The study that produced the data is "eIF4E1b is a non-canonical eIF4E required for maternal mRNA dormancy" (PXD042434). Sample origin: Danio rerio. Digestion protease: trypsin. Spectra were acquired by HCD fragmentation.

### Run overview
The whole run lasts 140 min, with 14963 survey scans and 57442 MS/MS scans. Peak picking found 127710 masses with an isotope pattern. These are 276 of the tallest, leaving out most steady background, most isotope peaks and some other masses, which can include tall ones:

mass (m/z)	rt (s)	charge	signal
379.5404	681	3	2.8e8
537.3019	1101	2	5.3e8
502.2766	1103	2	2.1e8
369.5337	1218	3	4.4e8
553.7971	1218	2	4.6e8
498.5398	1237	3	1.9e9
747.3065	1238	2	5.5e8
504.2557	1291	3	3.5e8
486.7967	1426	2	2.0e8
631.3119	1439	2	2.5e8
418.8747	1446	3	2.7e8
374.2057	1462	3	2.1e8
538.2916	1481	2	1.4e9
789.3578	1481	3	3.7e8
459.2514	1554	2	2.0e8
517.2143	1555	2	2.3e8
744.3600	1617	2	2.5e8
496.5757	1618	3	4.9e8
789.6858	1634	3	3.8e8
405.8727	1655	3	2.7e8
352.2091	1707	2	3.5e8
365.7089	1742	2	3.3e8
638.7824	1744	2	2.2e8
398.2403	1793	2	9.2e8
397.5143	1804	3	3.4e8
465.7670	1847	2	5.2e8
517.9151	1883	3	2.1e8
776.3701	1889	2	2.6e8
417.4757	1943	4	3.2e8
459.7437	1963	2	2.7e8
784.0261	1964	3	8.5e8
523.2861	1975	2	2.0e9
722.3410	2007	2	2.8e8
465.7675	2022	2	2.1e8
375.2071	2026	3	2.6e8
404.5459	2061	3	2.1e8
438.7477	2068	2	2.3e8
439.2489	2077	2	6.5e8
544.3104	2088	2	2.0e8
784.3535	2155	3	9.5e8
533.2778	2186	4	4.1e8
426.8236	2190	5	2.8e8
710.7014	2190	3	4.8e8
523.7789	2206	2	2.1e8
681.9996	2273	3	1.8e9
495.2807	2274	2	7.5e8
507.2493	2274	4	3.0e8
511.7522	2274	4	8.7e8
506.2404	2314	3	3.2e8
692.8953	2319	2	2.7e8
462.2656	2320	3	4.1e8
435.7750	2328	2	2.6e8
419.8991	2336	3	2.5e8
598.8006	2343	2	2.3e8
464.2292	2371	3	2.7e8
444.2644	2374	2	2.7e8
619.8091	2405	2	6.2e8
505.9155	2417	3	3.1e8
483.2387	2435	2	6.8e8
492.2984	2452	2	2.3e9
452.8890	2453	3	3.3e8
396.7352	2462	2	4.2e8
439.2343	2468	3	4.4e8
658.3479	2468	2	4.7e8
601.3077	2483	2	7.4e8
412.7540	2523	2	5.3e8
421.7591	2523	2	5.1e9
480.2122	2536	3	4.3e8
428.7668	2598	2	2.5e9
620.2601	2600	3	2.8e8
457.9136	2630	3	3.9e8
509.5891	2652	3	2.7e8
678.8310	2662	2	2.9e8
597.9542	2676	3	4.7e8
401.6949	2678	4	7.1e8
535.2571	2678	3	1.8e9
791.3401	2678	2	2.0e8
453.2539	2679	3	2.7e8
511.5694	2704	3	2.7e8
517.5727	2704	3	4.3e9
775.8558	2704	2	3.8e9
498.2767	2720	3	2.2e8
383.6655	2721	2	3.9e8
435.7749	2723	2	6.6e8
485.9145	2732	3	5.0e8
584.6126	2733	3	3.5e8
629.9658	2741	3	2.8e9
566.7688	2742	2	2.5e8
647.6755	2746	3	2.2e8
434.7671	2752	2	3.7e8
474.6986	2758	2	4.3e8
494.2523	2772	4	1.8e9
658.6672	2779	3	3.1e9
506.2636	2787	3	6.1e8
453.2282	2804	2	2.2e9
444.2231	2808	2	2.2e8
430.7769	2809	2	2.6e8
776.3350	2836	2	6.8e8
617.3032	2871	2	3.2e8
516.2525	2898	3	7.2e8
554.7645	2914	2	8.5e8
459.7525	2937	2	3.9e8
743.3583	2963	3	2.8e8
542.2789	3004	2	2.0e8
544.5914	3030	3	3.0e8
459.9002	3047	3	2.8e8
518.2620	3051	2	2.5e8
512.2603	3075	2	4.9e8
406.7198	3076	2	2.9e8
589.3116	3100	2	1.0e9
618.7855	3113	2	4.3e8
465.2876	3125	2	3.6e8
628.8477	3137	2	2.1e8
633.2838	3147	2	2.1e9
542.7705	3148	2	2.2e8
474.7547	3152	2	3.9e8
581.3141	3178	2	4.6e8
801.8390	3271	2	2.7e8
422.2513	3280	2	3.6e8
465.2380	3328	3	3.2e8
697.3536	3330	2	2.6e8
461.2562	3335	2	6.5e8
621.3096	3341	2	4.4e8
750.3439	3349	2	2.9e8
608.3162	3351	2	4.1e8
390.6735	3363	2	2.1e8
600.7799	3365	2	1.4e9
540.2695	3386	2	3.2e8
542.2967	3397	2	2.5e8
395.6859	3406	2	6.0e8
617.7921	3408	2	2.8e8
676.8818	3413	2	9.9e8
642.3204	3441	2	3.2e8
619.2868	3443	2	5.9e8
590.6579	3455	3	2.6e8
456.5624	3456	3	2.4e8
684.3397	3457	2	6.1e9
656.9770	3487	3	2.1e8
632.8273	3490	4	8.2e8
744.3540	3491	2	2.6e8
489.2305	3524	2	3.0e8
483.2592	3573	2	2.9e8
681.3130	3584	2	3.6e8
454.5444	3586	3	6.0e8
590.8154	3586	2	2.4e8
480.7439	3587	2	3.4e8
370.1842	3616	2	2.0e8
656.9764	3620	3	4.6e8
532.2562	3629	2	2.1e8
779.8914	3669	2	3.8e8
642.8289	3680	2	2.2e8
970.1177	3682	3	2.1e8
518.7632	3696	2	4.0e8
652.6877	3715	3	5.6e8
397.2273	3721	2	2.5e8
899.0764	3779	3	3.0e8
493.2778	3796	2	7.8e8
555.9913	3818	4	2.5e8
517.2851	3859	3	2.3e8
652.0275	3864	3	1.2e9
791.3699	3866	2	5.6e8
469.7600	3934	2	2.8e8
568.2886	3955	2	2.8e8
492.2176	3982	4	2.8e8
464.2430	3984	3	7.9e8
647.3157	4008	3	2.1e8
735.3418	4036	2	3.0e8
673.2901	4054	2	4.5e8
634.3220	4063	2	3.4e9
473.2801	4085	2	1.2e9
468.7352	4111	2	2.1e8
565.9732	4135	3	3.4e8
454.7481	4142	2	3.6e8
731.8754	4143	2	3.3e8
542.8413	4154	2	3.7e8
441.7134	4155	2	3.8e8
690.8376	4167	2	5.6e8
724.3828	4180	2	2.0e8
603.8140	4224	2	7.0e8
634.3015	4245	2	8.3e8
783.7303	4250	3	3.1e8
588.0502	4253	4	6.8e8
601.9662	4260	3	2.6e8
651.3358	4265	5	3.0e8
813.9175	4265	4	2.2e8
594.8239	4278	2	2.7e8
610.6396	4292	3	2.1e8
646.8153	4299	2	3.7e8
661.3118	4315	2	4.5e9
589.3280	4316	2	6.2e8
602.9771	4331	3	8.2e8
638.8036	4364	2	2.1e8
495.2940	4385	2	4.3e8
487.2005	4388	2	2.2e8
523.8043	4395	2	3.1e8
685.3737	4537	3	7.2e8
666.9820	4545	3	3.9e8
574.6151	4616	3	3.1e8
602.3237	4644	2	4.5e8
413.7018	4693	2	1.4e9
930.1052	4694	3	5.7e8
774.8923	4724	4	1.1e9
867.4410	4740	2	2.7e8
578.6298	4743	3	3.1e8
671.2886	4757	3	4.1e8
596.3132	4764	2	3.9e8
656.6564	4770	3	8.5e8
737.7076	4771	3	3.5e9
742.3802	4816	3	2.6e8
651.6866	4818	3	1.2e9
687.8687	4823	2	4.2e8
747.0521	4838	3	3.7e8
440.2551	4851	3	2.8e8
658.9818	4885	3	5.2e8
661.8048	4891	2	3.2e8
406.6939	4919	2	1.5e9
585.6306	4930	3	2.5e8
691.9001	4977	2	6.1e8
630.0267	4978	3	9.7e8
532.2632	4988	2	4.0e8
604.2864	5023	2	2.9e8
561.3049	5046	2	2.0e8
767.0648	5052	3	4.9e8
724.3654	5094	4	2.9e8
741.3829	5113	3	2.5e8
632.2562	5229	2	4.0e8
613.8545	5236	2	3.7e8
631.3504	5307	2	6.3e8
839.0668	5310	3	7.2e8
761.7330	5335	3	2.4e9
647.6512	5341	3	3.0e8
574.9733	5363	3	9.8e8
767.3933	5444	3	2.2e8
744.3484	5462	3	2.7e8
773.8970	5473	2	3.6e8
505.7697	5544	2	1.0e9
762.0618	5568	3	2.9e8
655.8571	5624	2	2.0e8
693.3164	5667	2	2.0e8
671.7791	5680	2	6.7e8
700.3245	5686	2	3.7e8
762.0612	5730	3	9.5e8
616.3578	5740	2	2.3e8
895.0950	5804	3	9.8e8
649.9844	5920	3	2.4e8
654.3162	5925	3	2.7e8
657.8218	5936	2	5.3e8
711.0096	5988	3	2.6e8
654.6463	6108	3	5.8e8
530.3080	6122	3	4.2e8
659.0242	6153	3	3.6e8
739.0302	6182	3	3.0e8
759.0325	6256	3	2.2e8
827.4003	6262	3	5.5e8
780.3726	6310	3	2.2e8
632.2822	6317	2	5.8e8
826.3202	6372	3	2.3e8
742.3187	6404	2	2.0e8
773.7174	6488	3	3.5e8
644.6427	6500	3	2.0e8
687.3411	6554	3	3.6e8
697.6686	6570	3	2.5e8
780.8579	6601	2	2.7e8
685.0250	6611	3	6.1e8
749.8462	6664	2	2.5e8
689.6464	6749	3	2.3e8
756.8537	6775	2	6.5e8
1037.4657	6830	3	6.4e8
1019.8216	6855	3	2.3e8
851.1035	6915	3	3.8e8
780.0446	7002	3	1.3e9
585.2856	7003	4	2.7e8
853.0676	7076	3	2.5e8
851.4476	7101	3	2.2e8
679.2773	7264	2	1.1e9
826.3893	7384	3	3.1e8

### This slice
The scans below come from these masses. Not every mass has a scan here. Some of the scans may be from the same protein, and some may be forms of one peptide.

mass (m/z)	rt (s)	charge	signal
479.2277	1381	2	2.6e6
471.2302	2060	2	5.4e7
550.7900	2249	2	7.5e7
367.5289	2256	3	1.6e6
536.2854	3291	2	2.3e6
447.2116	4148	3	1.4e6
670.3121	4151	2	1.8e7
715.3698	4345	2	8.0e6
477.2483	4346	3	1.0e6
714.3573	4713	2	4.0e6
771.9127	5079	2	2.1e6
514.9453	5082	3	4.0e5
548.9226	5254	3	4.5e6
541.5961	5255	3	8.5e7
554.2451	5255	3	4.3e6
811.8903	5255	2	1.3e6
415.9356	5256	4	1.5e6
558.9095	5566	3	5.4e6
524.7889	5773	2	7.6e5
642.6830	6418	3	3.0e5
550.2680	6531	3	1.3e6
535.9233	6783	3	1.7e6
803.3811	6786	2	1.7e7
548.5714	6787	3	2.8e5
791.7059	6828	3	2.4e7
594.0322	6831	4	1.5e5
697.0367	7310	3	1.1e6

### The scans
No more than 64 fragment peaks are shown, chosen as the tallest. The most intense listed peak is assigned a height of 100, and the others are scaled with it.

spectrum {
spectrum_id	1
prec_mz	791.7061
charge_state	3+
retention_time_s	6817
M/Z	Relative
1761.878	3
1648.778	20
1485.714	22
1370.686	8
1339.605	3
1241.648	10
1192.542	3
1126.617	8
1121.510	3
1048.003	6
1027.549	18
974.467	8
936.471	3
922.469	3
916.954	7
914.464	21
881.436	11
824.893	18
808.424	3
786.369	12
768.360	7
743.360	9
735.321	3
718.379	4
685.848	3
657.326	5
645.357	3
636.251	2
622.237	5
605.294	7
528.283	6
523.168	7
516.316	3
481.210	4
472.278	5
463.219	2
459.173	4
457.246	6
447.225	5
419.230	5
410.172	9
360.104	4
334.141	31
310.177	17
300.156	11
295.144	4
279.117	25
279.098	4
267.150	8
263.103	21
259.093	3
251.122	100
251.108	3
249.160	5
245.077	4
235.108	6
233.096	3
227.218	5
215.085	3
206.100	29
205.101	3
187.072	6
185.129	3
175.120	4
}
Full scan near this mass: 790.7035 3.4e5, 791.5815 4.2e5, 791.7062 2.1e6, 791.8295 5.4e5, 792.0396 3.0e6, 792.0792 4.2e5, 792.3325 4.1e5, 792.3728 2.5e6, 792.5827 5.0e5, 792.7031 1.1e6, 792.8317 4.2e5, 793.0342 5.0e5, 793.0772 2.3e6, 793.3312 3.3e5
Best candidate: MFFDALYDEDVIKEEAFYK [secure]
Source protein: Eukaryotic translation initiation factor 4 gamma 1a isoform X1 (eif4g1a, A0A8M3B020)
Peak labels: 185.129 int AL, 187.072 int DA, 235.108 int FD-CO, 245.077 int DE, 251.122 a2+, 259.093 int EE, 263.103 int FD, 267.150 int FF-CO, 279.098 int YD, 279.117 b2+, 295.144 int FF, 300.156 int DAL, 310.177 y2+, 334.141 int FDA, 360.104 int DED, 410.172 int FFD, 447.225 int FDAL, 457.246 y3+, 459.173 int DEDV, 463.219 int DALY, 481.210 int FFDA, 523.168 int YDED, 528.283 y4+, 657.326 y5+, 685.848 y11++, 743.360 y12++, 768.360 y6-H2O+, 786.369 y6+, 824.893 y13++, 881.436 y14++, 914.464 y7+, 916.954 y15++, 974.467 y16++, 1027.549 y8+, 1048.003 y17++, 1126.617 y9+, 1241.648 y10+, 1370.686 y11+, 1485.714 y12+, 1648.778 y13+, 1761.878 y14+

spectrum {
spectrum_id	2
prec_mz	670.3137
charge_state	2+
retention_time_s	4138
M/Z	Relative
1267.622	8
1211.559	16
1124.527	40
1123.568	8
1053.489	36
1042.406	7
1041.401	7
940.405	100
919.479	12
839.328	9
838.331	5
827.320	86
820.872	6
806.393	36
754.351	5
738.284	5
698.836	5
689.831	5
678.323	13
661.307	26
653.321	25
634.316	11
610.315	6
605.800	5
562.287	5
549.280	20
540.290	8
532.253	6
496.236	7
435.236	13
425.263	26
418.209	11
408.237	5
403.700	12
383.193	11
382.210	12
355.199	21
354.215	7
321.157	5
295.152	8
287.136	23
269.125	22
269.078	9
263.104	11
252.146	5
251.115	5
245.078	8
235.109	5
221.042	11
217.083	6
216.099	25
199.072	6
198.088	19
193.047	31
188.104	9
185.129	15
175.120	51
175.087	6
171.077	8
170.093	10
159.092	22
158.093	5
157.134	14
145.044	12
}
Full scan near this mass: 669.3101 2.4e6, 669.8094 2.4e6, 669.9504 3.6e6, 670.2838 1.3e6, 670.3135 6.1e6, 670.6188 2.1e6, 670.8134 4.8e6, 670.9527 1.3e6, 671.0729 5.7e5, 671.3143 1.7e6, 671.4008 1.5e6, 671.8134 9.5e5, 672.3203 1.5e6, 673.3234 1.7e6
Best candidate: QSAIIC[+45.9877]ENPYR [probable]
Source protein: Eukaryotic translation initiation factor 4 gamma 1a isoform X1 (eif4g1a, A0A8M3B020)
Peak labels: 157.134 int AI-CO, 158.093 y1-NH3+, 175.120 y1+, 185.129 int AI, 188.104 a2+, 198.088 b2-H2O+, 199.072 b2-NH3+, 216.099 b2+, 269.125 b3-H2O+, 287.136 b3+, 321.157 y2-NH3+, 382.210 b4-H2O+, 383.193 b4-NH3+, 418.209 y3-NH3+, 435.236 y3+, 532.253 y4-NH3+, 549.280 y4+, 661.307 precursor-H2O++, 678.323 y5+, 827.320 y6+, 940.405 y7+, 1053.489 y8+, 1124.527 y9+, 1211.559 y10+

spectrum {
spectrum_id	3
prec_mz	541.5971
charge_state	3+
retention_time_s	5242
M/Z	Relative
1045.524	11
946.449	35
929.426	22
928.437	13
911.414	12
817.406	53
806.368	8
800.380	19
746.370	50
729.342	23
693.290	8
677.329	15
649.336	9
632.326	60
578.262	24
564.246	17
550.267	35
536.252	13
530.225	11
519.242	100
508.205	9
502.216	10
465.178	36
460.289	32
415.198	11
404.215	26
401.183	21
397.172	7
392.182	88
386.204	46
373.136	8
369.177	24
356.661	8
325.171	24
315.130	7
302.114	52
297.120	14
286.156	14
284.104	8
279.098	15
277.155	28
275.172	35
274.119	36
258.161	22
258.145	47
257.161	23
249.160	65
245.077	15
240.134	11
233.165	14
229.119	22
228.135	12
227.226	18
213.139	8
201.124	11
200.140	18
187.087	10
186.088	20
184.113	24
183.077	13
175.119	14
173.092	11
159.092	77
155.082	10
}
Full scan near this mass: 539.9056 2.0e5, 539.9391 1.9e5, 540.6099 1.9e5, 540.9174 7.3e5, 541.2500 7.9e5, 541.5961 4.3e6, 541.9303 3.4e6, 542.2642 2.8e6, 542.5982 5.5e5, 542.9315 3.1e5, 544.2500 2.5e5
Best candidate: IYDWVEANLDEQK [secure]
Source protein: Eukaryotic translation initiation factor 4 gamma 1a isoform X1 (eif4g1a, A0A8M3B020)
Peak labels: 159.092 imm. W, 186.088 int AN, 200.140 int NL-CO, 201.124 int VE-CO, 228.135 int NL, 229.119 int VE, 245.077 int DE, 249.160 a2+, 257.161 y2-H2O+, 258.145 y2-NH3+, 258.161 int WV-CO, 274.119 int DW-CO, 275.172 y2+, 277.155 b2+, 279.098 int YD, 286.156 int WV, 297.120 int EAN-H2O, 302.114 int DW, 315.130 int EAN, 373.136 int DEQ, 386.204 y3-H2O+, 392.182 b3+, 401.183 int DWV, 404.215 y3+, 415.198 int WVE, 465.178 int YDW, 502.216 y4-NH3+, 519.242 y4+, 530.225 int DWVE, 550.267 a4+, 564.246 int YDWV, 578.262 b4+, 632.326 y5+, 649.336 a5+, 677.329 b5+, 729.342 y6-NH3+, 746.370 y6+, 800.380 y7-NH3+, 806.368 b6+, 817.406 y7+, 928.437 y8-H2O+, 929.426 y8-NH3+, 946.449 y8+, 1045.524 y9+

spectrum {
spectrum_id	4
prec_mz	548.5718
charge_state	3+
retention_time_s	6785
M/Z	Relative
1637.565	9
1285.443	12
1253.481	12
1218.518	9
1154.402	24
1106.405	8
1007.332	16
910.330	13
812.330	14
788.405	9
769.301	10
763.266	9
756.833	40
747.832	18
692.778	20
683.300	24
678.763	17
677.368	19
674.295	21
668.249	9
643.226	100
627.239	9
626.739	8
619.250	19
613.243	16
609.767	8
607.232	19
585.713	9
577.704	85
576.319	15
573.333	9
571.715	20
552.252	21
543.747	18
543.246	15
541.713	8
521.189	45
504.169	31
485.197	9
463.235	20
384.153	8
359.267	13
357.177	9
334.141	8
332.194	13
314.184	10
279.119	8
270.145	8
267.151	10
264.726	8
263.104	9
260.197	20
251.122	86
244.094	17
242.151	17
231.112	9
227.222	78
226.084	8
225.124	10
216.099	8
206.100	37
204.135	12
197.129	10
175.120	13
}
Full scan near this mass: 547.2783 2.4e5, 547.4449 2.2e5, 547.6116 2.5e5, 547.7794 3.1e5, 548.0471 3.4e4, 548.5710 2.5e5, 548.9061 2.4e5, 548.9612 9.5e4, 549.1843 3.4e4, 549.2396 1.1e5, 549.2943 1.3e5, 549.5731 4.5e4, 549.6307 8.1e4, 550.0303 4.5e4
Relative to scan 1, this peptide measures about 729.40 Da lighter. Recurring here: that scan's b2+. Shifted by that mass, divided by the ion's charge: that scan's y15++ to 552.252 (y9++ here), y16++ to 609.767 (y10++ here), y17++ to 683.300 (y11++ here).
Best candidate: MFFDALYDEDVIK, carrying a calcium ion in place of two protons (+37.947 Da) at an undetermined site [probable]
Source protein: Eukaryotic translation initiation factor 4 gamma 1a isoform X1 (eif4g1a, A0A8M3B020)
Peak labels: 251.122 a2+, 260.197 y2+, 279.119 b2+, 334.141 int FDA, 359.267 y3+, 543.246 y9-H2O++, 543.747 y9-H2O++ M+1, 552.252 y9++, 609.767 y10++, 674.295 y11-H2O++, 683.300 y11++, 747.832 y12-H2O++, 756.833 y12++, 1218.518 y10+, 1285.443 b10+

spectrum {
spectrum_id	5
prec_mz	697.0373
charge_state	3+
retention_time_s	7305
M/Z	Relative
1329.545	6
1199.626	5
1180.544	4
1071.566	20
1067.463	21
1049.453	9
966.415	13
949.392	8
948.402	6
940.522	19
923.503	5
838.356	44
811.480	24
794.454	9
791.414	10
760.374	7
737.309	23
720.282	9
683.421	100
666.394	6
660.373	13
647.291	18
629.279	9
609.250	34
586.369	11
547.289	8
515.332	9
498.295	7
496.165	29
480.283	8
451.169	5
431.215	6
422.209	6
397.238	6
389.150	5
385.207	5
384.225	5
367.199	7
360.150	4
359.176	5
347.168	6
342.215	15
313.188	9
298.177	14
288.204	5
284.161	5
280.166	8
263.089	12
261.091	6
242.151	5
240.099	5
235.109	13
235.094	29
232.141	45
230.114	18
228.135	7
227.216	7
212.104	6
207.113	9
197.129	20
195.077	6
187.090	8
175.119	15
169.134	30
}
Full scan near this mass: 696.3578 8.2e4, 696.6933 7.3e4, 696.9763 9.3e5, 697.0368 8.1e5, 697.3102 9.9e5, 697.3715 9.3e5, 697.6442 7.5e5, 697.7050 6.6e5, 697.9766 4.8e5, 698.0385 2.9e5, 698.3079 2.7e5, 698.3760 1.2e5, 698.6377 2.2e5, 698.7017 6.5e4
Best candidate: YALQALMVQMEQPANLLR [secure]
Source protein: Eukaryotic translation initiation factor 4 gamma 1a isoform X1 (eif4g1a, A0A8M3B020)
Peak labels: 175.119 y1+, 207.113 a2+, 235.109 b2+, 288.204 y2+, 313.188 int ALQ, 342.215 y6++, 359.176 int MVQ, 384.225 int ALQA, 389.150 int QME, 515.332 y4+, 547.289 b5+, 586.369 y5+, 660.373 b6+, 666.394 y6-NH3+, 683.421 y6+, 791.414 b7+, 794.454 y7-NH3+, 811.480 y7+, 923.503 y8-NH3+, 940.522 y8+, 1071.566 y9+, 1199.626 y10+

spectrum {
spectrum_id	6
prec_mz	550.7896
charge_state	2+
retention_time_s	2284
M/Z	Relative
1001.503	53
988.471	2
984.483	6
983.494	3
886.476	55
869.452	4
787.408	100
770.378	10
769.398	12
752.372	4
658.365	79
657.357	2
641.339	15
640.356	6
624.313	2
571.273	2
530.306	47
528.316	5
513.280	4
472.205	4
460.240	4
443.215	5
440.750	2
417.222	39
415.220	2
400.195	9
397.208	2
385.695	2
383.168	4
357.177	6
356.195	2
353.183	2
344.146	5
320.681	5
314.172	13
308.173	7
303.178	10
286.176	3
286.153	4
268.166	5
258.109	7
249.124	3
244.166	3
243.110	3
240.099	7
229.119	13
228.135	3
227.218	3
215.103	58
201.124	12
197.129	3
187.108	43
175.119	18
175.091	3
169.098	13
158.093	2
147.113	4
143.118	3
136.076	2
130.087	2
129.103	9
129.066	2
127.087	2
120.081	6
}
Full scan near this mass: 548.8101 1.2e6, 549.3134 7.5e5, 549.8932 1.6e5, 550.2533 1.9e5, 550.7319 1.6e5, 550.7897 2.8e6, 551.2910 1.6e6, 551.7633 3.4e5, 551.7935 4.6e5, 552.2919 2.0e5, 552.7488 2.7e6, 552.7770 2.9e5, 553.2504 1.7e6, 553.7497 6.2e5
Best candidate: VDVEQINQR [secure]
Source protein: Eukaryotic translation initiation factor 4 gamma 1a isoform X1 (eif4g1a, A0A8M3B020)
Peak labels: 158.093 y1-NH3+, 175.119 y1+, 187.108 a2+, 201.124 int VE-CO, 215.103 b2+, 228.135 int IN, 229.119 int VE, 240.099 int EQ-H2O, 243.110 int NQ, 258.109 int EQ, 286.153 y2-NH3+, 286.176 a3+, 303.178 y2+, 314.172 b3+, 344.146 int DVE, 356.195 int QIN, 357.177 int VEQ, 385.695 y6-NH3++, 400.195 y3-NH3+, 415.220 a4+, 417.222 y3+, 443.215 b4+, 472.205 int DVEQ, 513.280 y4-NH3+, 530.306 y4+, 571.273 b5+, 641.339 y5-NH3+, 658.365 y5+, 769.398 y6-H2O+, 770.378 y6-NH3+, 787.408 y6+, 869.452 y7-NH3+, 886.476 y7+, 983.494 y8-H2O+, 984.483 y8-NH3+, 1001.503 y8+

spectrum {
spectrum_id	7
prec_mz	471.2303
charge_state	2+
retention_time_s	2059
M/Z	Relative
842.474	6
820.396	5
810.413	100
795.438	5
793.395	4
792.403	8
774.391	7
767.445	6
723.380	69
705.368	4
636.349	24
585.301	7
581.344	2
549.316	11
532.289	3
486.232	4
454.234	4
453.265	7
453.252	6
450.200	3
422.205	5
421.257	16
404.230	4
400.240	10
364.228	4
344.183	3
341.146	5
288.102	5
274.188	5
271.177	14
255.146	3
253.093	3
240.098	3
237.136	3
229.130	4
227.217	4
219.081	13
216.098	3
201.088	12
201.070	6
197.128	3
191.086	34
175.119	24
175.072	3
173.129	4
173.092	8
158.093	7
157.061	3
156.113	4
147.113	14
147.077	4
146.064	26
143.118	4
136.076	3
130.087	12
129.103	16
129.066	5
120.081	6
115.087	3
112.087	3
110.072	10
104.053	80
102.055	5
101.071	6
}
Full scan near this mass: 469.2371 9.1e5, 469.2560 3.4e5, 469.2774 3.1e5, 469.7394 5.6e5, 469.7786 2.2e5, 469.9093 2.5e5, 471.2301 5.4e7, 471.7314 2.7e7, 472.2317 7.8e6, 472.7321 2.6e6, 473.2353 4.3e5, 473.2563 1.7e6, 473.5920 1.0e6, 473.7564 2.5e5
Best candidate: MSSSQFVR [secure]
Source protein: Eukaryotic translation initiation factor 4 gamma 1a isoform X1 (eif4g1a, A0A8M3B020)
Peak labels: 101.071 imm. Q, 104.053 imm. M, 112.087 imm. R-NH3, 120.081 imm. F, 147.077 int SS-CO, 157.061 int SS-H2O, 158.093 y1-NH3+, 175.072 int SS, 175.119 y1+, 191.086 a2+, 201.070 b2-H2O+, 216.098 int SQ, 219.081 b2+, 274.188 y2+, 288.102 b3-H2O+, 404.230 y3-NH3+, 421.257 y3+, 450.200 int SSQF, 532.289 y4-NH3+, 549.316 y4+, 636.349 y5+, 705.368 y6-H2O+, 723.380 y6+, 792.403 y7-H2O+, 810.413 y7+

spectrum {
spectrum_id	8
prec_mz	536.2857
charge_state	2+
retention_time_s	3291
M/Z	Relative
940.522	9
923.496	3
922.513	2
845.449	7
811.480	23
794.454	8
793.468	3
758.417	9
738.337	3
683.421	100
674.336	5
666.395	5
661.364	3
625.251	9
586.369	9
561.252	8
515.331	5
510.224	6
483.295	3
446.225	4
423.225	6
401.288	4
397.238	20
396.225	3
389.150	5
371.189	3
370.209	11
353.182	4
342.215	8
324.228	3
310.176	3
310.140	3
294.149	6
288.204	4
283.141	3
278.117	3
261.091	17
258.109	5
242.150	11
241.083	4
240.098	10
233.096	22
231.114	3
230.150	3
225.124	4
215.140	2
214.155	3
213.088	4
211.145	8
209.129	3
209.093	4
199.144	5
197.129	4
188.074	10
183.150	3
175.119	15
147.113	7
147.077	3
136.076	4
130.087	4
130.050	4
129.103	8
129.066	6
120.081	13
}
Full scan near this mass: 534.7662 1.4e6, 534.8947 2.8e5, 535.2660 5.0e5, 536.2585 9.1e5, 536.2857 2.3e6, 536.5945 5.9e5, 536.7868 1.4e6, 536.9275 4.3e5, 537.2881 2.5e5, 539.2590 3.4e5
Compared with scan 5, this peptide measures about 1017.53 Da lighter. Recurring here: that scan's y1+, y2+, y4+, y5+, y6+, y6++, y7+ and y8+.
Best candidate: MEQPANLLR [secure]
Source protein: Eukaryotic translation initiation factor 4 gamma 1a isoform X1 (eif4g1a, A0A8M3B020)
Peak labels: 175.119 y1+, 233.096 a2+, 240.098 int EQ-H2O, 258.109 int EQ, 261.091 b2+, 283.141 int PAN, 288.204 y2+, 342.215 y6++, 389.150 b3+, 396.225 int PANL, 401.288 y3+, 515.331 y4+, 586.369 y5+, 666.395 y6-NH3+, 683.421 y6+, 794.454 y7-NH3+, 811.480 y7+, 922.513 y8-H2O+, 923.496 y8-NH3+, 940.522 y8+

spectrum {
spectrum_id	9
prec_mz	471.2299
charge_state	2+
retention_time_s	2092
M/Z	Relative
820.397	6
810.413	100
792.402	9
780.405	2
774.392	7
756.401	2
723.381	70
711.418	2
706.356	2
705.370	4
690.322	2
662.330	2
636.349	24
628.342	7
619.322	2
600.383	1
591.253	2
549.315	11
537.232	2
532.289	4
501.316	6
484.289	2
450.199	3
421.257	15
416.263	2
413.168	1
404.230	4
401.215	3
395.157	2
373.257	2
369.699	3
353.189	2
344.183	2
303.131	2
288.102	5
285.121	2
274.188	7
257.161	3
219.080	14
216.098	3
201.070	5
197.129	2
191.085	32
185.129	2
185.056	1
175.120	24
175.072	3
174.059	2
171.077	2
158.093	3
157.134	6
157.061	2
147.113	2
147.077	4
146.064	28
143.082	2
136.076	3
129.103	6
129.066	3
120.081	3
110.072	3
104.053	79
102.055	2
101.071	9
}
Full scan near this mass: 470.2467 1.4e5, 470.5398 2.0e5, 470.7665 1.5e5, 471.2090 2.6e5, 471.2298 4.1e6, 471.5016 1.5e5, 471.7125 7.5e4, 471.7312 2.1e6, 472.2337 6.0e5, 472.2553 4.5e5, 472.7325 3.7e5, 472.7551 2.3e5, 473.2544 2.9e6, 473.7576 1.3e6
Same precursor as scan 7. The peaks in common include that scan's b2+, y1+, y2+, y3+, y4+, y5+, y6+ and y7+.
Best candidate: MSSSQFVR [secure]
Source protein: Eukaryotic translation initiation factor 4 gamma 1a isoform X1 (eif4g1a, A0A8M3B020)
Peak labels: 101.071 imm. Q, 104.053 imm. M, 120.081 imm. F, 147.077 int SS-CO, 157.061 int SS-H2O, 158.093 y1-NH3+, 175.072 int SS, 175.120 y1+, 191.085 a2+, 201.070 b2-H2O+, 216.098 int SQ, 219.080 b2+, 257.161 y2-NH3+, 274.188 y2+, 285.121 int SSQ-H2O, 288.102 b3-H2O+, 303.131 int SSQ, 353.189 y6-H2O++, 404.230 y3-NH3+, 421.257 y3+, 450.199 int SSQF, 532.289 y4-NH3+, 549.315 y4+, 619.322 y5-NH3+, 636.349 y5+, 705.370 y6-H2O+, 706.356 y6-NH3+, 723.381 y6+, 792.402 y7-H2O+, 810.413 y7+

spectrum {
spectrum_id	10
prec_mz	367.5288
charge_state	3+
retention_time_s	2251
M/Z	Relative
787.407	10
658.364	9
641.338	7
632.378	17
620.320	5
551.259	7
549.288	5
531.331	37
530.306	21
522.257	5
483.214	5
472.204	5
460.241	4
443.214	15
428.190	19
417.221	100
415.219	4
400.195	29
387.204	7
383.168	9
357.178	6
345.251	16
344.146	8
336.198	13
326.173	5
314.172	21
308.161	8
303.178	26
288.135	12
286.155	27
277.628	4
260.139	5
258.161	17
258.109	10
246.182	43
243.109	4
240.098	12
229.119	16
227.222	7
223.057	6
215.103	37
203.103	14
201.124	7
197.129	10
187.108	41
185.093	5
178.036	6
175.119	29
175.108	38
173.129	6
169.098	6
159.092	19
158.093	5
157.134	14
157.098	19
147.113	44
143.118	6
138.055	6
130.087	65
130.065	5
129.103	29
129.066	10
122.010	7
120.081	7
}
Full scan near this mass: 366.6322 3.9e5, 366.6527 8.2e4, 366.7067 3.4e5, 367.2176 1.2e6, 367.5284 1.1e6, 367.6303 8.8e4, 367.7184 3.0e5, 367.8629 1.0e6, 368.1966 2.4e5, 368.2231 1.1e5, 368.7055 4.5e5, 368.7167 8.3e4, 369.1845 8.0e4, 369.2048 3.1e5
Same neutral mass as scan 6, at another charge. Shared peaks include that scan's b3+, b4+, y1+, y2+, y3+, y4+, y5+ and y6+.
Best candidate: VDVEQINQR [secure]
Source protein: Eukaryotic translation initiation factor 4 gamma 1a isoform X1 (eif4g1a, A0A8M3B020)
Peak labels: 158.093 y1-NH3+, 175.119 y1+, 187.108 a2+, 215.103 b2+, 286.155 y2-NH3+, 303.178 y2+, 314.172 b3+, 344.146 int DVE, 357.178 int VEQ, 400.195 y3-NH3+, 415.219 a4+, 417.221 y3+, 443.214 b4+, 472.204 int DVEQ, 530.306 y4+, 641.338 y5-NH3+, 658.364 y5+, 787.407 y6+

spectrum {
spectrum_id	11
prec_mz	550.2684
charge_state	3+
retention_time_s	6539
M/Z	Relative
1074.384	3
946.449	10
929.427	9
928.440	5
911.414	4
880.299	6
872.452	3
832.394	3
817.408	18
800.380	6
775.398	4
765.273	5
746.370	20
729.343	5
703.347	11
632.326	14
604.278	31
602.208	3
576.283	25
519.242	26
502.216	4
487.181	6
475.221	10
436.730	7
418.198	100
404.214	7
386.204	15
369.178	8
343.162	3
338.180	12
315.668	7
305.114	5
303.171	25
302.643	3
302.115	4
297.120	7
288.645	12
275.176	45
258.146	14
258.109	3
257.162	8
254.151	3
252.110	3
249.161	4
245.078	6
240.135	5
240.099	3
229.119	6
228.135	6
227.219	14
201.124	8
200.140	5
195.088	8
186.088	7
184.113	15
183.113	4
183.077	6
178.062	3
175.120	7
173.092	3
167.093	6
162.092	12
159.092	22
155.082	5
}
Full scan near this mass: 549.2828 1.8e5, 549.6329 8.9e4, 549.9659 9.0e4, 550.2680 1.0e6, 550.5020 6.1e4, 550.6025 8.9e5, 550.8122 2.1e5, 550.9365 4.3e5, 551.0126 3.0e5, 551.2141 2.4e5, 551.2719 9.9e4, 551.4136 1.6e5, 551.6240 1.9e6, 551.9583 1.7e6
Against scan 3, this peptide measures about 26.01 Da heavier. Recurring here: that scan's y2+, y3+, y4+, y5+, y6+, y7+ and y8+. Moved by the same mass: scan 3's b2+ to 303.171, b3+ to 418.198, b4+ to 604.278, b5+ to 703.347, b6+ to 832.394.
Best candidate: [Delta:H(2)C(2)]-IYDWVEANLDEQK [probable]
Source protein: Eukaryotic translation initiation factor 4 gamma 1a isoform X1 (eif4g1a, A0A8M3B020)
Peak labels: 159.092 imm. W, 186.088 int AN, 200.140 int NL-CO, 201.124 int VE-CO, 228.135 int NL, 229.119 int VE, 240.099 int EQ-H2O, 245.078 int DE, 257.162 y2-H2O+, 258.109 int EQ, 258.146 y2-NH3+, 275.176 y2+, 302.115 int DW, 303.171 b2+, 343.162 int NLD, 386.204 y3-H2O+, 404.214 y3+, 418.198 b3+, 502.216 y4-NH3+, 519.242 y4+, 576.283 a4+, 604.278 b4+, 632.326 y5+, 703.347 b5+, 729.343 y6-NH3+, 746.370 y6+, 800.380 y7-NH3+, 817.408 y7+, 832.394 b6+, 928.440 y8-H2O+, 929.427 y8-NH3+, 946.449 y8+

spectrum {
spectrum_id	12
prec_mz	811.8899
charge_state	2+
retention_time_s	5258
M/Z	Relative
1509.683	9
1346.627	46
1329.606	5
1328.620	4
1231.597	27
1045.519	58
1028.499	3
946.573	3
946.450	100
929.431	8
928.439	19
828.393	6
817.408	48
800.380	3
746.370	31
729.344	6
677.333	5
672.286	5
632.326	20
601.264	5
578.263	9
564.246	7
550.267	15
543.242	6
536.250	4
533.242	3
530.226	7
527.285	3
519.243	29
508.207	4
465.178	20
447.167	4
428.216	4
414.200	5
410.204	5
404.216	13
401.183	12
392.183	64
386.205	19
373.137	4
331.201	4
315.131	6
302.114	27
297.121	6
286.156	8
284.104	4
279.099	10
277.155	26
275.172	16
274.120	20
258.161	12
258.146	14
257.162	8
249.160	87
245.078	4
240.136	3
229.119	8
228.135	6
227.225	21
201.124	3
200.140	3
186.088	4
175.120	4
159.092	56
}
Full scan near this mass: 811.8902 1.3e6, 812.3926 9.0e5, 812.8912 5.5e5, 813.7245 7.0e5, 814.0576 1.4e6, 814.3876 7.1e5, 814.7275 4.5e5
Same neutral mass as scan 3, in a different charge state and at about the same time. The peaks in common include that scan's y2+, y3+, y4+, y5+, y6+, y7+, y8+ and y9+.
Best candidate: IYDWVEANLDEQK [secure]
Source protein: Eukaryotic translation initiation factor 4 gamma 1a isoform X1 (eif4g1a, A0A8M3B020)
Peak labels: 159.092 imm. W, 186.088 int AN, 200.140 int NL-CO, 201.124 int VE-CO, 228.135 int NL, 229.119 int VE, 245.078 int DE, 249.160 a2+, 257.162 y2-H2O+, 258.146 y2-NH3+, 258.161 int WV-CO, 274.120 int DW-CO, 275.172 y2+, 277.155 b2+, 279.099 int YD, 286.156 int WV, 297.121 int EAN-H2O, 302.114 int DW, 315.131 int EAN, 373.137 int DEQ, 386.205 y3-H2O+, 392.183 b3+, 401.183 int DWV, 404.216 y3+, 414.200 int VEAN, 428.216 int EANL, 465.178 int YDW, 519.243 y4+, 530.226 int DWVE, 550.267 a4+, 564.246 int YDWV, 578.263 b4+, 632.326 y5+, 677.333 b5+, 729.344 y6-NH3+, 746.370 y6+, 800.380 y7-NH3+, 817.408 y7+, 928.439 y8-H2O+, 929.431 y8-NH3+, 946.450 y8+, 1028.499 y9-NH3+, 1045.519 y9+, 1231.597 y10+, 1328.620 y11-H2O+, 1329.606 y11-NH3+, 1346.627 y11+, 1509.683 y12+

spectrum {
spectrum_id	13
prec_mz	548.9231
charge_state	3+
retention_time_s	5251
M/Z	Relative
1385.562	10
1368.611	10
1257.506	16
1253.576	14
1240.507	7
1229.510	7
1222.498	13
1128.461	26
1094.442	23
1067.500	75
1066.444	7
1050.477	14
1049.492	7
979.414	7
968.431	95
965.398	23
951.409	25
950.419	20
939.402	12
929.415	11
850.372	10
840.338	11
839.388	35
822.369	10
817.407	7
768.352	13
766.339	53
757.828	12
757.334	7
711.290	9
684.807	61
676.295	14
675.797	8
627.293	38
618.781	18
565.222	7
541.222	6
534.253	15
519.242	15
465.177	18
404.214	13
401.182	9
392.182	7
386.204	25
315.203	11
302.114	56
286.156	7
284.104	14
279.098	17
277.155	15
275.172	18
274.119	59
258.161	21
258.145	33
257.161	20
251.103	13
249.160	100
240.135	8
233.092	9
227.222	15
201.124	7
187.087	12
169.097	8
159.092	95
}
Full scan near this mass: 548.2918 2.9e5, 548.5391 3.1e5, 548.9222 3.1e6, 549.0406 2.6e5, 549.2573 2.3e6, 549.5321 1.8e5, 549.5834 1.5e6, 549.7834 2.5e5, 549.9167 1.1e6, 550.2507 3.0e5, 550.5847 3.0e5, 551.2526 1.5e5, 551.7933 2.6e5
Relative to scan 3, the neutral mass is about 21.98 Da heavier. The peaks in common include that scan's b2+, b3+, y2+, y3+, y4+ and y7+. Moved by the same mass: that scan's y8+ to 968.431, y9+ to 1067.500.
Best candidate: IYDWVEANLDEQK and a sodium ion in place of a proton (+21.982 Da), position not fixed by the fragments [probable]
Source protein: Eukaryotic translation initiation factor 4 gamma 1a isoform X1 (eif4g1a, A0A8M3B020)
Peak labels: 159.092 imm. W, 249.160 a2+, 251.103 int VE[Cation:Na], 257.161 y2-H2O+, 258.145 y2-NH3+, 258.161 int WV-CO, 274.119 int DW-CO, 275.172 y2+, 277.155 b2+, 279.098 int YD, 286.156 int WV, 302.114 int DW, 386.204 y3-H2O+, 392.182 b3+, 401.182 int DWV, 404.214 y3+, 465.177 int YDW, 519.242 y4+, 534.253 y9++, 618.781 y10-NH3++, 627.293 y10++, 675.797 y11-H2O++, 676.295 y11-NH3++, 684.807 y11++, 757.334 y12-H2O++, 757.828 y12-NH3++, 766.339 y12++, 817.407 y7+, 950.419 y8-H2O+, 951.409 y8-NH3+, 968.431 y8+, 1049.492 y9-H2O+, 1050.477 y9-NH3+, 1067.500 y9+, 1253.576 y10+, 1368.611 y11+

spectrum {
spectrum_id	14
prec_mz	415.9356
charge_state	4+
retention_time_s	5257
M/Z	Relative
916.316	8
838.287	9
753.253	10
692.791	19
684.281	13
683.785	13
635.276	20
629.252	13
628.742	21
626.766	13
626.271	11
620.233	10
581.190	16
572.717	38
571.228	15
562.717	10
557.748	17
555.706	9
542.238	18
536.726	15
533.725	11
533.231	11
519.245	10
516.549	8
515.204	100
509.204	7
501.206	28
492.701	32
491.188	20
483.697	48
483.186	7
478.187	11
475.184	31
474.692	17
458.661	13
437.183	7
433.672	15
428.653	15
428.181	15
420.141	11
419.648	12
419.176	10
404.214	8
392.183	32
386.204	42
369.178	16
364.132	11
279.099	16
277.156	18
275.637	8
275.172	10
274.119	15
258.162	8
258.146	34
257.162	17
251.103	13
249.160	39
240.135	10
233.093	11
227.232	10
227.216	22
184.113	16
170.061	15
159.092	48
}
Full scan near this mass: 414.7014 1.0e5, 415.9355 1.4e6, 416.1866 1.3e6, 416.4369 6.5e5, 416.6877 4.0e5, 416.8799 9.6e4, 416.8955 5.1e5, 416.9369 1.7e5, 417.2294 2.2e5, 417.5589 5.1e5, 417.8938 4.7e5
Relative to scan 3, this peptide measures about 37.94 Da heavier. Recurring here: scan 3's b2+, b3+, y2+, y3+ and y4+.
Best candidate: IYDWVEANLDEQK, carrying a calcium ion in place of two protons (+37.947 Da) at an undetermined site [probable]
Source protein: Eukaryotic translation initiation factor 4 gamma 1a isoform X1 (eif4g1a, A0A8M3B020)
Peak labels: 159.092 imm. W, 249.160 a2+, 257.162 y2-H2O+, 258.146 y2-NH3+, 275.172 y2+, 277.156 b2+, 386.204 y3-H2O+, 392.183 b3+, 404.214 y3+, 483.697 y8-H2O++, 492.701 y8++, 519.245 y4+, 533.231 y9-H2O++, 533.725 y9-NH3++, 542.238 y9++, 626.271 y10-H2O++, 626.766 y10-NH3++, 635.276 y10++, 683.785 y11-H2O++, 684.281 y11-NH3++, 692.791 y11++

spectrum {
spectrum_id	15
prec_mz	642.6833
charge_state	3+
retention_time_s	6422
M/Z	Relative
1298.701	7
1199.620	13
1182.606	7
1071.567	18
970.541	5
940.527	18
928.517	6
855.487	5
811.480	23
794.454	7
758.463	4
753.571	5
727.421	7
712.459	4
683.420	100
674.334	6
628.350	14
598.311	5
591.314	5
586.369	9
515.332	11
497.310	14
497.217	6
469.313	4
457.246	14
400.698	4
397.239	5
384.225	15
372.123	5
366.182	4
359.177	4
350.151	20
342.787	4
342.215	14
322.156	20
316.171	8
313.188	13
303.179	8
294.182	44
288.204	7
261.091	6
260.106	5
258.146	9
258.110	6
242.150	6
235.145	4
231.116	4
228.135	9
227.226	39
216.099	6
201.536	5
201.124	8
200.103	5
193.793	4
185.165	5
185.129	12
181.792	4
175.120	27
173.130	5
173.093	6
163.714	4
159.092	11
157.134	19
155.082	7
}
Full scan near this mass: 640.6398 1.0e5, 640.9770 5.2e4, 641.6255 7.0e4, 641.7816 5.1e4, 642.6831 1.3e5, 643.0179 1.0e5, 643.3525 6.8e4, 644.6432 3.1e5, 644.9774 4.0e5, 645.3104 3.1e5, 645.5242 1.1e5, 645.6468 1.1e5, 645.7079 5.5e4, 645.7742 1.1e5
Relative to scan 5, this peptide measures about 163.06 Da lighter. Shared peaks include scan 5's y4+, y5+, y6+, y6++, y7+, y8+, y9+ and y10+. Shifted by that mass: that scan's b5+ to 384.225 (b4+ here), b6+ to 497.310 (b5+ here), b7+ to 628.350 (b6+ here).
Best candidate: ALQALMVQMEQPANLLR [secure]
Source protein: Eukaryotic translation initiation factor 4 gamma 1a isoform X1 (eif4g1a, A0A8M3B020)
Peak labels: 157.134 a2+, 175.120 y1+, 185.129 b2+, 200.103 int QA, 228.135 int VQ, 231.116 int MV, 242.150 int LQ, 258.110 int EQ, 260.106 int QM, 261.091 int ME, 288.204 y2+, 313.188 b3+, 316.171 int ALM, 342.215 y6++, 359.177 int MVQ, 384.225 b4+, 469.313 a5+, 497.310 b5+, 515.332 y4+, 586.369 y5+, 591.314 y10-H2O++, 628.350 b6+, 683.420 y6+, 727.421 b7+, 794.454 y7-NH3+, 811.480 y7+, 940.527 y8+, 1071.567 y9+, 1182.606 y10-NH3+, 1199.620 y10+, 1298.701 y11+

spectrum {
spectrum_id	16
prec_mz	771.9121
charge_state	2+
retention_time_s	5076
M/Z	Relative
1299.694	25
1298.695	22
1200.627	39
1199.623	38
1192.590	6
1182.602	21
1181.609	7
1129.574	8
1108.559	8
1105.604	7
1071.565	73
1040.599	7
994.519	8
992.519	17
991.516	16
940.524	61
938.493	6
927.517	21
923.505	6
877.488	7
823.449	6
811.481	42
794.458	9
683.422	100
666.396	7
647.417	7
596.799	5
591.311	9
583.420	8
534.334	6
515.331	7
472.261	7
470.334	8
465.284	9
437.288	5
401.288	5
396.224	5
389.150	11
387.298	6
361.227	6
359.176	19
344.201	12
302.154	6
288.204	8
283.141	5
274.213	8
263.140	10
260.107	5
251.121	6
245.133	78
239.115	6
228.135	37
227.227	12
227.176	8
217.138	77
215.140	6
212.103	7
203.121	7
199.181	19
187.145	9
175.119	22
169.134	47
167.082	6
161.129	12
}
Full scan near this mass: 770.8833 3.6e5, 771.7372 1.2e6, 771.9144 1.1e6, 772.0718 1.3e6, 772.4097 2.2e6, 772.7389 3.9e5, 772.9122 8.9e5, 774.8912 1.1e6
Compared with scan 15, the neutral mass is about 383.22 Da lighter. The peaks in common include scan 15's y2+, y4+, y6+, y7+, y8+, y9+, y10+ and y11+. Shifted by that mass: scan 15's b6+ to 245.133 (b2+ here), b7+ to 344.201 (b3+ here).
Best candidate: LMVQMEQPANLLR [secure]
Source protein: Eukaryotic translation initiation factor 4 gamma 1a isoform X1 (eif4g1a, A0A8M3B020)
Peak labels: 175.119 y1+, 199.181 int LL-CO, 217.138 a2+, 227.176 int LL, 228.135 int VQ, 245.133 b2+, 260.107 int QM, 283.141 int PAN, 288.204 y2+, 344.201 b3+, 359.176 int MVQ, 389.150 int QME, 396.224 int PANL, 401.288 y3+, 472.261 b4+, 515.331 y4+, 591.311 y10-H2O++, 666.396 y6-NH3+, 683.422 y6+, 794.458 y7-NH3+, 811.481 y7+, 923.505 y8-NH3+, 940.524 y8+, 1071.565 y9+, 1181.609 y10-H2O+, 1182.602 y10-NH3+, 1199.623 y10+, 1200.627 y10+ M+1, 1298.695 y11+, 1299.694 y11+ M+1

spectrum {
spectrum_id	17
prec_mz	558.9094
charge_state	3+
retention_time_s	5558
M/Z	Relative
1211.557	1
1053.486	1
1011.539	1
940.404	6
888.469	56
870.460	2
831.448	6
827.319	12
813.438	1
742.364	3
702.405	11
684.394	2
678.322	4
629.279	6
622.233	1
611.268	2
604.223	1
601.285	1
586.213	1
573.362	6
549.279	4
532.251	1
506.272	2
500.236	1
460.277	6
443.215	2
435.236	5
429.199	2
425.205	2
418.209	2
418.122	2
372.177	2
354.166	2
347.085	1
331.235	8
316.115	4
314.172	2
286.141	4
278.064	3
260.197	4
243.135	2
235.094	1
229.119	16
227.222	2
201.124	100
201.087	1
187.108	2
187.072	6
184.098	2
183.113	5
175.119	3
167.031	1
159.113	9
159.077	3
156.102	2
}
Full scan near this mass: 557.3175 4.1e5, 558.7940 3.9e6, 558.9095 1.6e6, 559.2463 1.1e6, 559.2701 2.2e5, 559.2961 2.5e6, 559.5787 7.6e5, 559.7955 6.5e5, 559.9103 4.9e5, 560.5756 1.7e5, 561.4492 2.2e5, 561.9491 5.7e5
Relative to scan 2, the neutral mass is about 335.09 Da heavier. The peaks in common include scan 2's y1+, y3+, y4+, y5+, y6+, y7+, y8+ and y10+. Shifted by that mass: scan 2's b3+ to 622.233 (b6+ here).
Best candidate: SVC[+45.9877]QSAIIC[+45.9877]ENPYR [probable]
Source protein: Eukaryotic translation initiation factor 4 gamma 1a isoform X1 (eif4g1a, A0A8M3B020)
Peak labels: 159.113 a2+, 175.119 y1+, 187.108 b2+, 418.209 y3-NH3+, 435.236 y3+, 532.251 y4-NH3+, 549.279 y4+, 604.223 b6-H2O+, 622.233 b6+, 678.322 y5+, 827.319 y6+, 940.404 y7+, 1053.486 y8+, 1211.557 y10+

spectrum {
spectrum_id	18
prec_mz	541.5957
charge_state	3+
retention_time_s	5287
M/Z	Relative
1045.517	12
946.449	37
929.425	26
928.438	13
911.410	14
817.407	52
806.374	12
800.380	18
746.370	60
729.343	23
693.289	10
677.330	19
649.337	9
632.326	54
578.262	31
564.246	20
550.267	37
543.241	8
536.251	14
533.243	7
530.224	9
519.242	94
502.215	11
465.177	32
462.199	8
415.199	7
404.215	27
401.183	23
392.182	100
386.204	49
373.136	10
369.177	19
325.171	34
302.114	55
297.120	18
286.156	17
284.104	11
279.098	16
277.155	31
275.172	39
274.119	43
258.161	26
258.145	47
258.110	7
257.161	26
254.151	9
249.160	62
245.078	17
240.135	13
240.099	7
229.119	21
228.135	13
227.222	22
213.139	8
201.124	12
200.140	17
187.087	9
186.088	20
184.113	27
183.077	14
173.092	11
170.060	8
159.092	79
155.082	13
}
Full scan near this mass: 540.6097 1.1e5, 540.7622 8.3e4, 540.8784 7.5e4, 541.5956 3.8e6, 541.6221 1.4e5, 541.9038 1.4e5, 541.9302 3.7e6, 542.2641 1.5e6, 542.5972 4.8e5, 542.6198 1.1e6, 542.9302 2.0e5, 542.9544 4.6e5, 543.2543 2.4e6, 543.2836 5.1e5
The same neutral mass as scan 12, in a different charge state and at about the same time. Recurring here: that scan's y2+, y3+, y4+, y5+, y6+, y7+, y8+ and y9+.
Best candidate: IYDWVEANLDEQK [secure]
Source protein: Eukaryotic translation initiation factor 4 gamma 1a isoform X1 (eif4g1a, A0A8M3B020)
Peak labels: 159.092 imm. W, 186.088 int AN, 200.140 int NL-CO, 201.124 int VE-CO, 228.135 int NL, 229.119 int VE, 240.099 int EQ-H2O, 245.078 int DE, 249.160 a2+, 257.161 y2-H2O+, 258.110 int EQ, 258.145 y2-NH3+, 258.161 int WV-CO, 274.119 int DW-CO, 275.172 y2+, 277.155 b2+, 279.098 int YD, 286.156 int WV, 302.114 int DW, 373.136 int DEQ, 386.204 y3-H2O+, 392.182 b3+, 401.183 int DWV, 404.215 y3+, 415.199 int WVE, 465.177 int YDW, 502.215 y4-NH3+, 519.242 y4+, 530.224 int DWVE, 550.267 a4+, 564.246 int YDWV, 578.262 b4+, 632.326 y5+, 649.337 a5+, 677.330 b5+, 729.343 y6-NH3+, 746.370 y6+, 800.380 y7-NH3+, 806.374 b6+, 817.407 y7+, 928.438 y8-H2O+, 929.425 y8-NH3+, 946.449 y8+, 1045.517 y9+

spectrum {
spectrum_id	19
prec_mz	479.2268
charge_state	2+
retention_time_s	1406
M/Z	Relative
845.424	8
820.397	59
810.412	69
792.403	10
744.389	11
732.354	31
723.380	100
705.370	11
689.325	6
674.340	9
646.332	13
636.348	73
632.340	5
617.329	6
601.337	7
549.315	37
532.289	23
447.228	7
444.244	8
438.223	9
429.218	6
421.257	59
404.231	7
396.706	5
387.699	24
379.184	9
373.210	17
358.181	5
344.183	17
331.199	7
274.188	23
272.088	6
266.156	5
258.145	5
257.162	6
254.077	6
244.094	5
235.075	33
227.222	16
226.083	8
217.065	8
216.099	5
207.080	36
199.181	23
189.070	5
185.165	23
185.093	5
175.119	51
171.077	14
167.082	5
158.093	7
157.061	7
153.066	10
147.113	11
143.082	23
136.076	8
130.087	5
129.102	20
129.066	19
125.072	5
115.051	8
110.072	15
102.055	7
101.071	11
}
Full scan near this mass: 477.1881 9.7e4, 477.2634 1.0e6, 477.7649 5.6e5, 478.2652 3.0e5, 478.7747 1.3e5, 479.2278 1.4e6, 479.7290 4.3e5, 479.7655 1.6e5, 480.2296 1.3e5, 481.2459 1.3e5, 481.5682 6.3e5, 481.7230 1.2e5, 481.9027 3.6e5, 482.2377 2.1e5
Against scan 7, the neutral mass is about 15.99 Da heavier. The peaks in common include scan 7's y1+, y2+, y3+, y4+, y5+, y6+ and y7+. Shifted by that mass: that scan's b2+ to 235.075.
Best candidate: M[Oxidation]SSSQFVR [secure]
Source protein: Eukaryotic translation initiation factor 4 gamma 1a isoform X1 (eif4g1a, A0A8M3B020)
Peak labels: 101.071 imm. Q, 158.093 y1-NH3+, 171.077 b2-CH4SO+, 175.119 y1+, 207.080 a2+, 216.099 int SQ, 217.065 b2-H2O+, 235.075 b2+, 257.162 y2-NH3+, 274.188 y2+, 396.706 y7-H2O++, 404.231 y3-NH3+, 421.257 y3+, 447.228 precursor-CH4SO++, 532.289 y4-NH3+, 549.315 y4+, 636.348 y5+, 705.370 y6-H2O+, 723.380 y6+, 792.403 y7-H2O+, 810.412 y7+

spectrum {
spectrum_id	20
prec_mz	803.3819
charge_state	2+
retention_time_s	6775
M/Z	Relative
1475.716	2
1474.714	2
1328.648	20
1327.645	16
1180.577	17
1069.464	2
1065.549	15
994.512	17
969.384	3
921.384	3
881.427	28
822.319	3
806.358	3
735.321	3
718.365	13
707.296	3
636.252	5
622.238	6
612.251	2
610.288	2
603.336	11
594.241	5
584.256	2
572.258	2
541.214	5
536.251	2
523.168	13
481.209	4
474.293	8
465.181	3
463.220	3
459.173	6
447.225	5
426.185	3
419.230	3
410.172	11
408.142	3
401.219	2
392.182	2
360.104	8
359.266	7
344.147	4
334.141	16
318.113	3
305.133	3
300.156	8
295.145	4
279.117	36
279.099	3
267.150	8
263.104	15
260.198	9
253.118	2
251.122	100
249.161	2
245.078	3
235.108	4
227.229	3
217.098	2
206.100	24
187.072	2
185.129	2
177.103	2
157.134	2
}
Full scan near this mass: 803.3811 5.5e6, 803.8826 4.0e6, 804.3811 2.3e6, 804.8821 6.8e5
Against scan 4, the neutral mass is about 37.94 Da lighter. Recurring here: that scan's b2+, y2+ and y3+. Moved by the same mass: that scan's y10+ to 1180.577.
Best candidate: MFFDALYDEDVIK [secure]
Source protein: Eukaryotic translation initiation factor 4 gamma 1a isoform X1 (eif4g1a, A0A8M3B020)
Peak labels: 157.134 int AL-CO, 185.129 int AL, 187.072 int DA, 235.108 int FD-CO, 245.078 int DE, 251.122 a2+, 260.198 y2+, 263.104 int FD, 267.150 int FF-CO, 279.099 int YD, 279.117 b2+, 295.145 int FF, 300.156 int DAL, 334.141 int FDA, 344.147 int EDV, 359.266 y3+, 360.104 int DED, 392.182 int LYD, 408.142 int YDE, 410.172 int FFD, 426.185 b3+, 447.225 int FDAL, 459.173 int DEDV, 463.220 int DALY, 474.293 y4+, 481.209 int FFDA, 523.168 int YDED, 541.214 b4+, 584.256 a5+, 594.241 b5-H2O+, 603.336 y5+, 612.251 b5+, 718.365 y6+, 881.427 y7+, 994.512 y8+, 1065.549 y9+, 1180.577 y10+, 1327.645 y11+, 1328.648 y11+ M+1, 1474.714 y12+, 1475.716 y12+ M+1

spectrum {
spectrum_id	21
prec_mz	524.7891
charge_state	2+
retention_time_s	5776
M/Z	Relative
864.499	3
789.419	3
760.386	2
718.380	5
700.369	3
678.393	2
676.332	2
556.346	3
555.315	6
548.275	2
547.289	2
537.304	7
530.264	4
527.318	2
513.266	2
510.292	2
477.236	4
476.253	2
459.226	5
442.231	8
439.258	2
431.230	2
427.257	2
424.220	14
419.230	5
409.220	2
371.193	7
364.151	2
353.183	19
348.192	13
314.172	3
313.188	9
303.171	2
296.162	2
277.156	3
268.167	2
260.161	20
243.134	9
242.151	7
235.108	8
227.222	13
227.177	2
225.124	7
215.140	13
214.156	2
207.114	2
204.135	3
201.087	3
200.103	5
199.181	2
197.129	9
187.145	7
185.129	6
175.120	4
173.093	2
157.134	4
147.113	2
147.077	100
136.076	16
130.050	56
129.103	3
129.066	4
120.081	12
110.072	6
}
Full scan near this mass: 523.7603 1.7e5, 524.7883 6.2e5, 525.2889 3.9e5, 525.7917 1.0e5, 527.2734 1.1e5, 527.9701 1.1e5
Best candidate: ELQALYALQ [secure]
Source protein: Eukaryotic translation initiation factor 4 gamma 1a isoform X1 (eif4g1a, A0A8M3B020)
Peak labels: 129.066 y1-H2O+, 130.050 y1-NH3+, 136.076 imm. Y, 147.077 y1+, 157.134 int AL-CO, 185.129 int AL, 200.103 int QA, 207.114 int YA-CO, 215.140 a2+, 225.124 b2-H2O+, 235.108 int YA, 242.151 y2-H2O+, 243.134 b2+, 260.161 y2+, 277.156 int LY, 313.188 y3-H2O+, 314.172 y3-NH3+, 348.192 int ALY, 353.183 b3-H2O+, 371.193 b3+, 419.230 int ALYA, 424.220 b4-H2O+, 442.231 b4+, 476.253 y4-H2O+, 477.236 y4-NH3+, 527.318 a5+, 537.304 b5-H2O+, 555.315 b5+, 700.369 b6-H2O+, 718.380 b6+, 789.419 b7+

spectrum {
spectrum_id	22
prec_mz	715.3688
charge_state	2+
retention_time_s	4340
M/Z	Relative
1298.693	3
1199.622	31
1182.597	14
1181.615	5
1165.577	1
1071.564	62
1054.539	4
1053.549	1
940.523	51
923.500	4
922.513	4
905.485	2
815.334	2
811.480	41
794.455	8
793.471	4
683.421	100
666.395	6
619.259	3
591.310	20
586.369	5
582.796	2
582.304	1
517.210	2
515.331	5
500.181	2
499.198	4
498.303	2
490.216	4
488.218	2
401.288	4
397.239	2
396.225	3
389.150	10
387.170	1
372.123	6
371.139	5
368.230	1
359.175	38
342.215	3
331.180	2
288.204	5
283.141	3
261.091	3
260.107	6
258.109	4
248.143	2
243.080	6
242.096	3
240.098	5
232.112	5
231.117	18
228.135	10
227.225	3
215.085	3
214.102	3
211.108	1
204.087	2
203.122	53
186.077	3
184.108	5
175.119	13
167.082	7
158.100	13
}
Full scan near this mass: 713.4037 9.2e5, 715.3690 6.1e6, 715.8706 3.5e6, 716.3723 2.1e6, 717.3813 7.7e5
Relative to scan 16, this peptide measures about 113.09 Da lighter. Recurring here: scan 16's y3+, y4+, y6+, y7+, y8+, y9+, y10+ and y11+. Moved by the same mass: that scan's b3+ to 231.117 (b2+ here), b4+ to 359.175 (b3+ here).
Best candidate: MVQMEQPANLLR [secure]
Source protein: Eukaryotic translation initiation factor 4 gamma 1a isoform X1 (eif4g1a, A0A8M3B020)
Peak labels: 175.119 y1+, 203.122 a2+, 228.135 int VQ, 231.117 b2+, 232.112 int QM-CO, 240.098 int EQ-H2O, 243.080 int ME-H2O, 258.109 int EQ, 260.107 int QM, 261.091 int ME, 283.141 int PAN, 288.204 y2+, 331.180 a3+, 342.215 y6++, 359.175 b3+, 371.139 int QME-H2O, 389.150 int QME, 396.225 int PANL, 401.288 y3+, 488.218 int VQME, 490.216 b4+, 498.303 y4-NH3+, 515.331 y4+, 517.210 int QMEQ, 586.369 y5+, 591.310 y10-H2O++, 619.259 b5+, 666.395 y6-NH3+, 683.421 y6+, 794.455 y7-NH3+, 811.480 y7+, 922.513 y8-H2O+, 923.500 y8-NH3+, 940.523 y8+, 1053.549 y9-H2O+, 1054.539 y9-NH3+, 1071.564 y9+, 1181.615 y10-H2O+, 1182.597 y10-NH3+, 1199.622 y10+, 1298.693 y11+

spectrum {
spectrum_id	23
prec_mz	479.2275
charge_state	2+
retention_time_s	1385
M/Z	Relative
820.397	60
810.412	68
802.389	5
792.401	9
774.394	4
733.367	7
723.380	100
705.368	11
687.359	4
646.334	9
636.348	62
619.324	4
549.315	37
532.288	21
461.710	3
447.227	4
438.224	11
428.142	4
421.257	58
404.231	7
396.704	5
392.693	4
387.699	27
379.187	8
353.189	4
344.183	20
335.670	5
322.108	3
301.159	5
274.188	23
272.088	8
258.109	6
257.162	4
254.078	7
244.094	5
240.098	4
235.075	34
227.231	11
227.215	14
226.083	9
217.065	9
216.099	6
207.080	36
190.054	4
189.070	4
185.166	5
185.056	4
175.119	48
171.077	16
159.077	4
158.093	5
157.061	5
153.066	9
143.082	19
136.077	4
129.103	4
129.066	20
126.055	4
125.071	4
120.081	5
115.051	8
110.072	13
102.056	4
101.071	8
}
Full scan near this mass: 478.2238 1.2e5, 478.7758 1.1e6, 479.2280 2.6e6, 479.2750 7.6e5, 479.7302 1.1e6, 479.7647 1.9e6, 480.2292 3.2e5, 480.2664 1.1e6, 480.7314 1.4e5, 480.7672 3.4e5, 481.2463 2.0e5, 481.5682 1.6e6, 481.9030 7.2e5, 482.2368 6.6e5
Same precursor as scan 19 and at about the same time. Recurring here: that scan's b2+, y1+, y2+, y3+, y4+, y5+, y6+ and y7+.
Best candidate: M[Oxidation]SSSQFVR [secure]
Source protein: Eukaryotic translation initiation factor 4 gamma 1a isoform X1 (eif4g1a, A0A8M3B020)
Peak labels: 101.071 imm. Q, 120.081 imm. F, 158.093 y1-NH3+, 171.077 b2-CH4SO+, 175.119 y1+, 207.080 a2+, 216.099 int SQ, 217.065 b2-H2O+, 235.075 b2+, 257.162 y2-NH3+, 258.109 b3-CH4SO+, 274.188 y2+, 322.108 b3+, 353.189 y6-H2O++, 396.704 y7-H2O++, 404.231 y3-NH3+, 421.257 y3+, 447.227 precursor-CH4SO++, 532.288 y4-NH3+, 549.315 y4+, 619.324 y5-NH3+, 636.348 y5+, 705.368 y6-H2O+, 723.380 y6+, 792.401 y7-H2O+, 810.412 y7+

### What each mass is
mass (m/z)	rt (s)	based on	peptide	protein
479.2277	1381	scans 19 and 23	M[Oxidation]SSSQFVR	eif4g1a
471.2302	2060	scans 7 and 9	MSSSQFVR	eif4g1a
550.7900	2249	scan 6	VDVEQINQR	eif4g1a
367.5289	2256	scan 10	VDVEQINQR	eif4g1a
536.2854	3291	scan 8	MEQPANLLR	eif4g1a
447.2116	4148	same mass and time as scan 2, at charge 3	QSAIIC[+45.9877]ENPYR	eif4g1a
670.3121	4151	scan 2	QSAIIC[+45.9877]ENPYR	eif4g1a
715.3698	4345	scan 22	MVQMEQPANLLR	eif4g1a
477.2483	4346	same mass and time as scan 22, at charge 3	MVQMEQPANLLR	eif4g1a
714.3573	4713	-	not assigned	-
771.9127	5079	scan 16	LMVQMEQPANLLR	eif4g1a
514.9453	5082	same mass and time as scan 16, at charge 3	LMVQMEQPANLLR	eif4g1a
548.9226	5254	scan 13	IYDWVEANLDEQK plus a sodium ion in place of a proton (+21.982 Da), site not determined	eif4g1a
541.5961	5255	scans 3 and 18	IYDWVEANLDEQK	eif4g1a
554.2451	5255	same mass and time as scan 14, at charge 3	IYDWVEANLDEQK with a calcium ion in place of two protons (+37.947 Da); the site is not settled	eif4g1a
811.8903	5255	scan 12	IYDWVEANLDEQK	eif4g1a
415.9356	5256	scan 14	IYDWVEANLDEQK, carrying a calcium ion in place of two protons (+37.947 Da) at an undetermined site	eif4g1a
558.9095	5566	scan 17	SVC[+45.9877]QSAIIC[+45.9877]ENPYR	eif4g1a
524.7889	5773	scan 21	ELQALYALQ	eif4g1a
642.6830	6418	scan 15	ALQALMVQMEQPANLLR	eif4g1a
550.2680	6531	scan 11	[Delta:H(2)C(2)]-IYDWVEANLDEQK	eif4g1a
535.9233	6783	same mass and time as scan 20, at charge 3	MFFDALYDEDVIK	eif4g1a
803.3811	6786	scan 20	MFFDALYDEDVIK	eif4g1a
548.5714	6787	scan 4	MFFDALYDEDVIK plus a calcium ion in place of two protons (+37.947 Da), site not determined	eif4g1a
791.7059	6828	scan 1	MFFDALYDEDVIKEEAFYK	eif4g1a
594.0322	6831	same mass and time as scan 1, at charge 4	MFFDALYDEDVIKEEAFYK	eif4g1a
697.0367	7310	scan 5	YALQALMVQMEQPANLLR	eif4g1a

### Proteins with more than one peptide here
- Scans 1, 2, 3, 4, 5, 6, 7, 8, 9, 10, 11, 12, 13, 14, 15, 16, 17, 18, 19, 20, 21, 22 and 23: 13 peptides of Eukaryotic translation initiation factor 4 gamma 1a isoform X1 (eif4g1a, A0A8M3B020). These scans cover residues 1501-1521, 1526-1548 and 1562-1603 of its 1640 residues.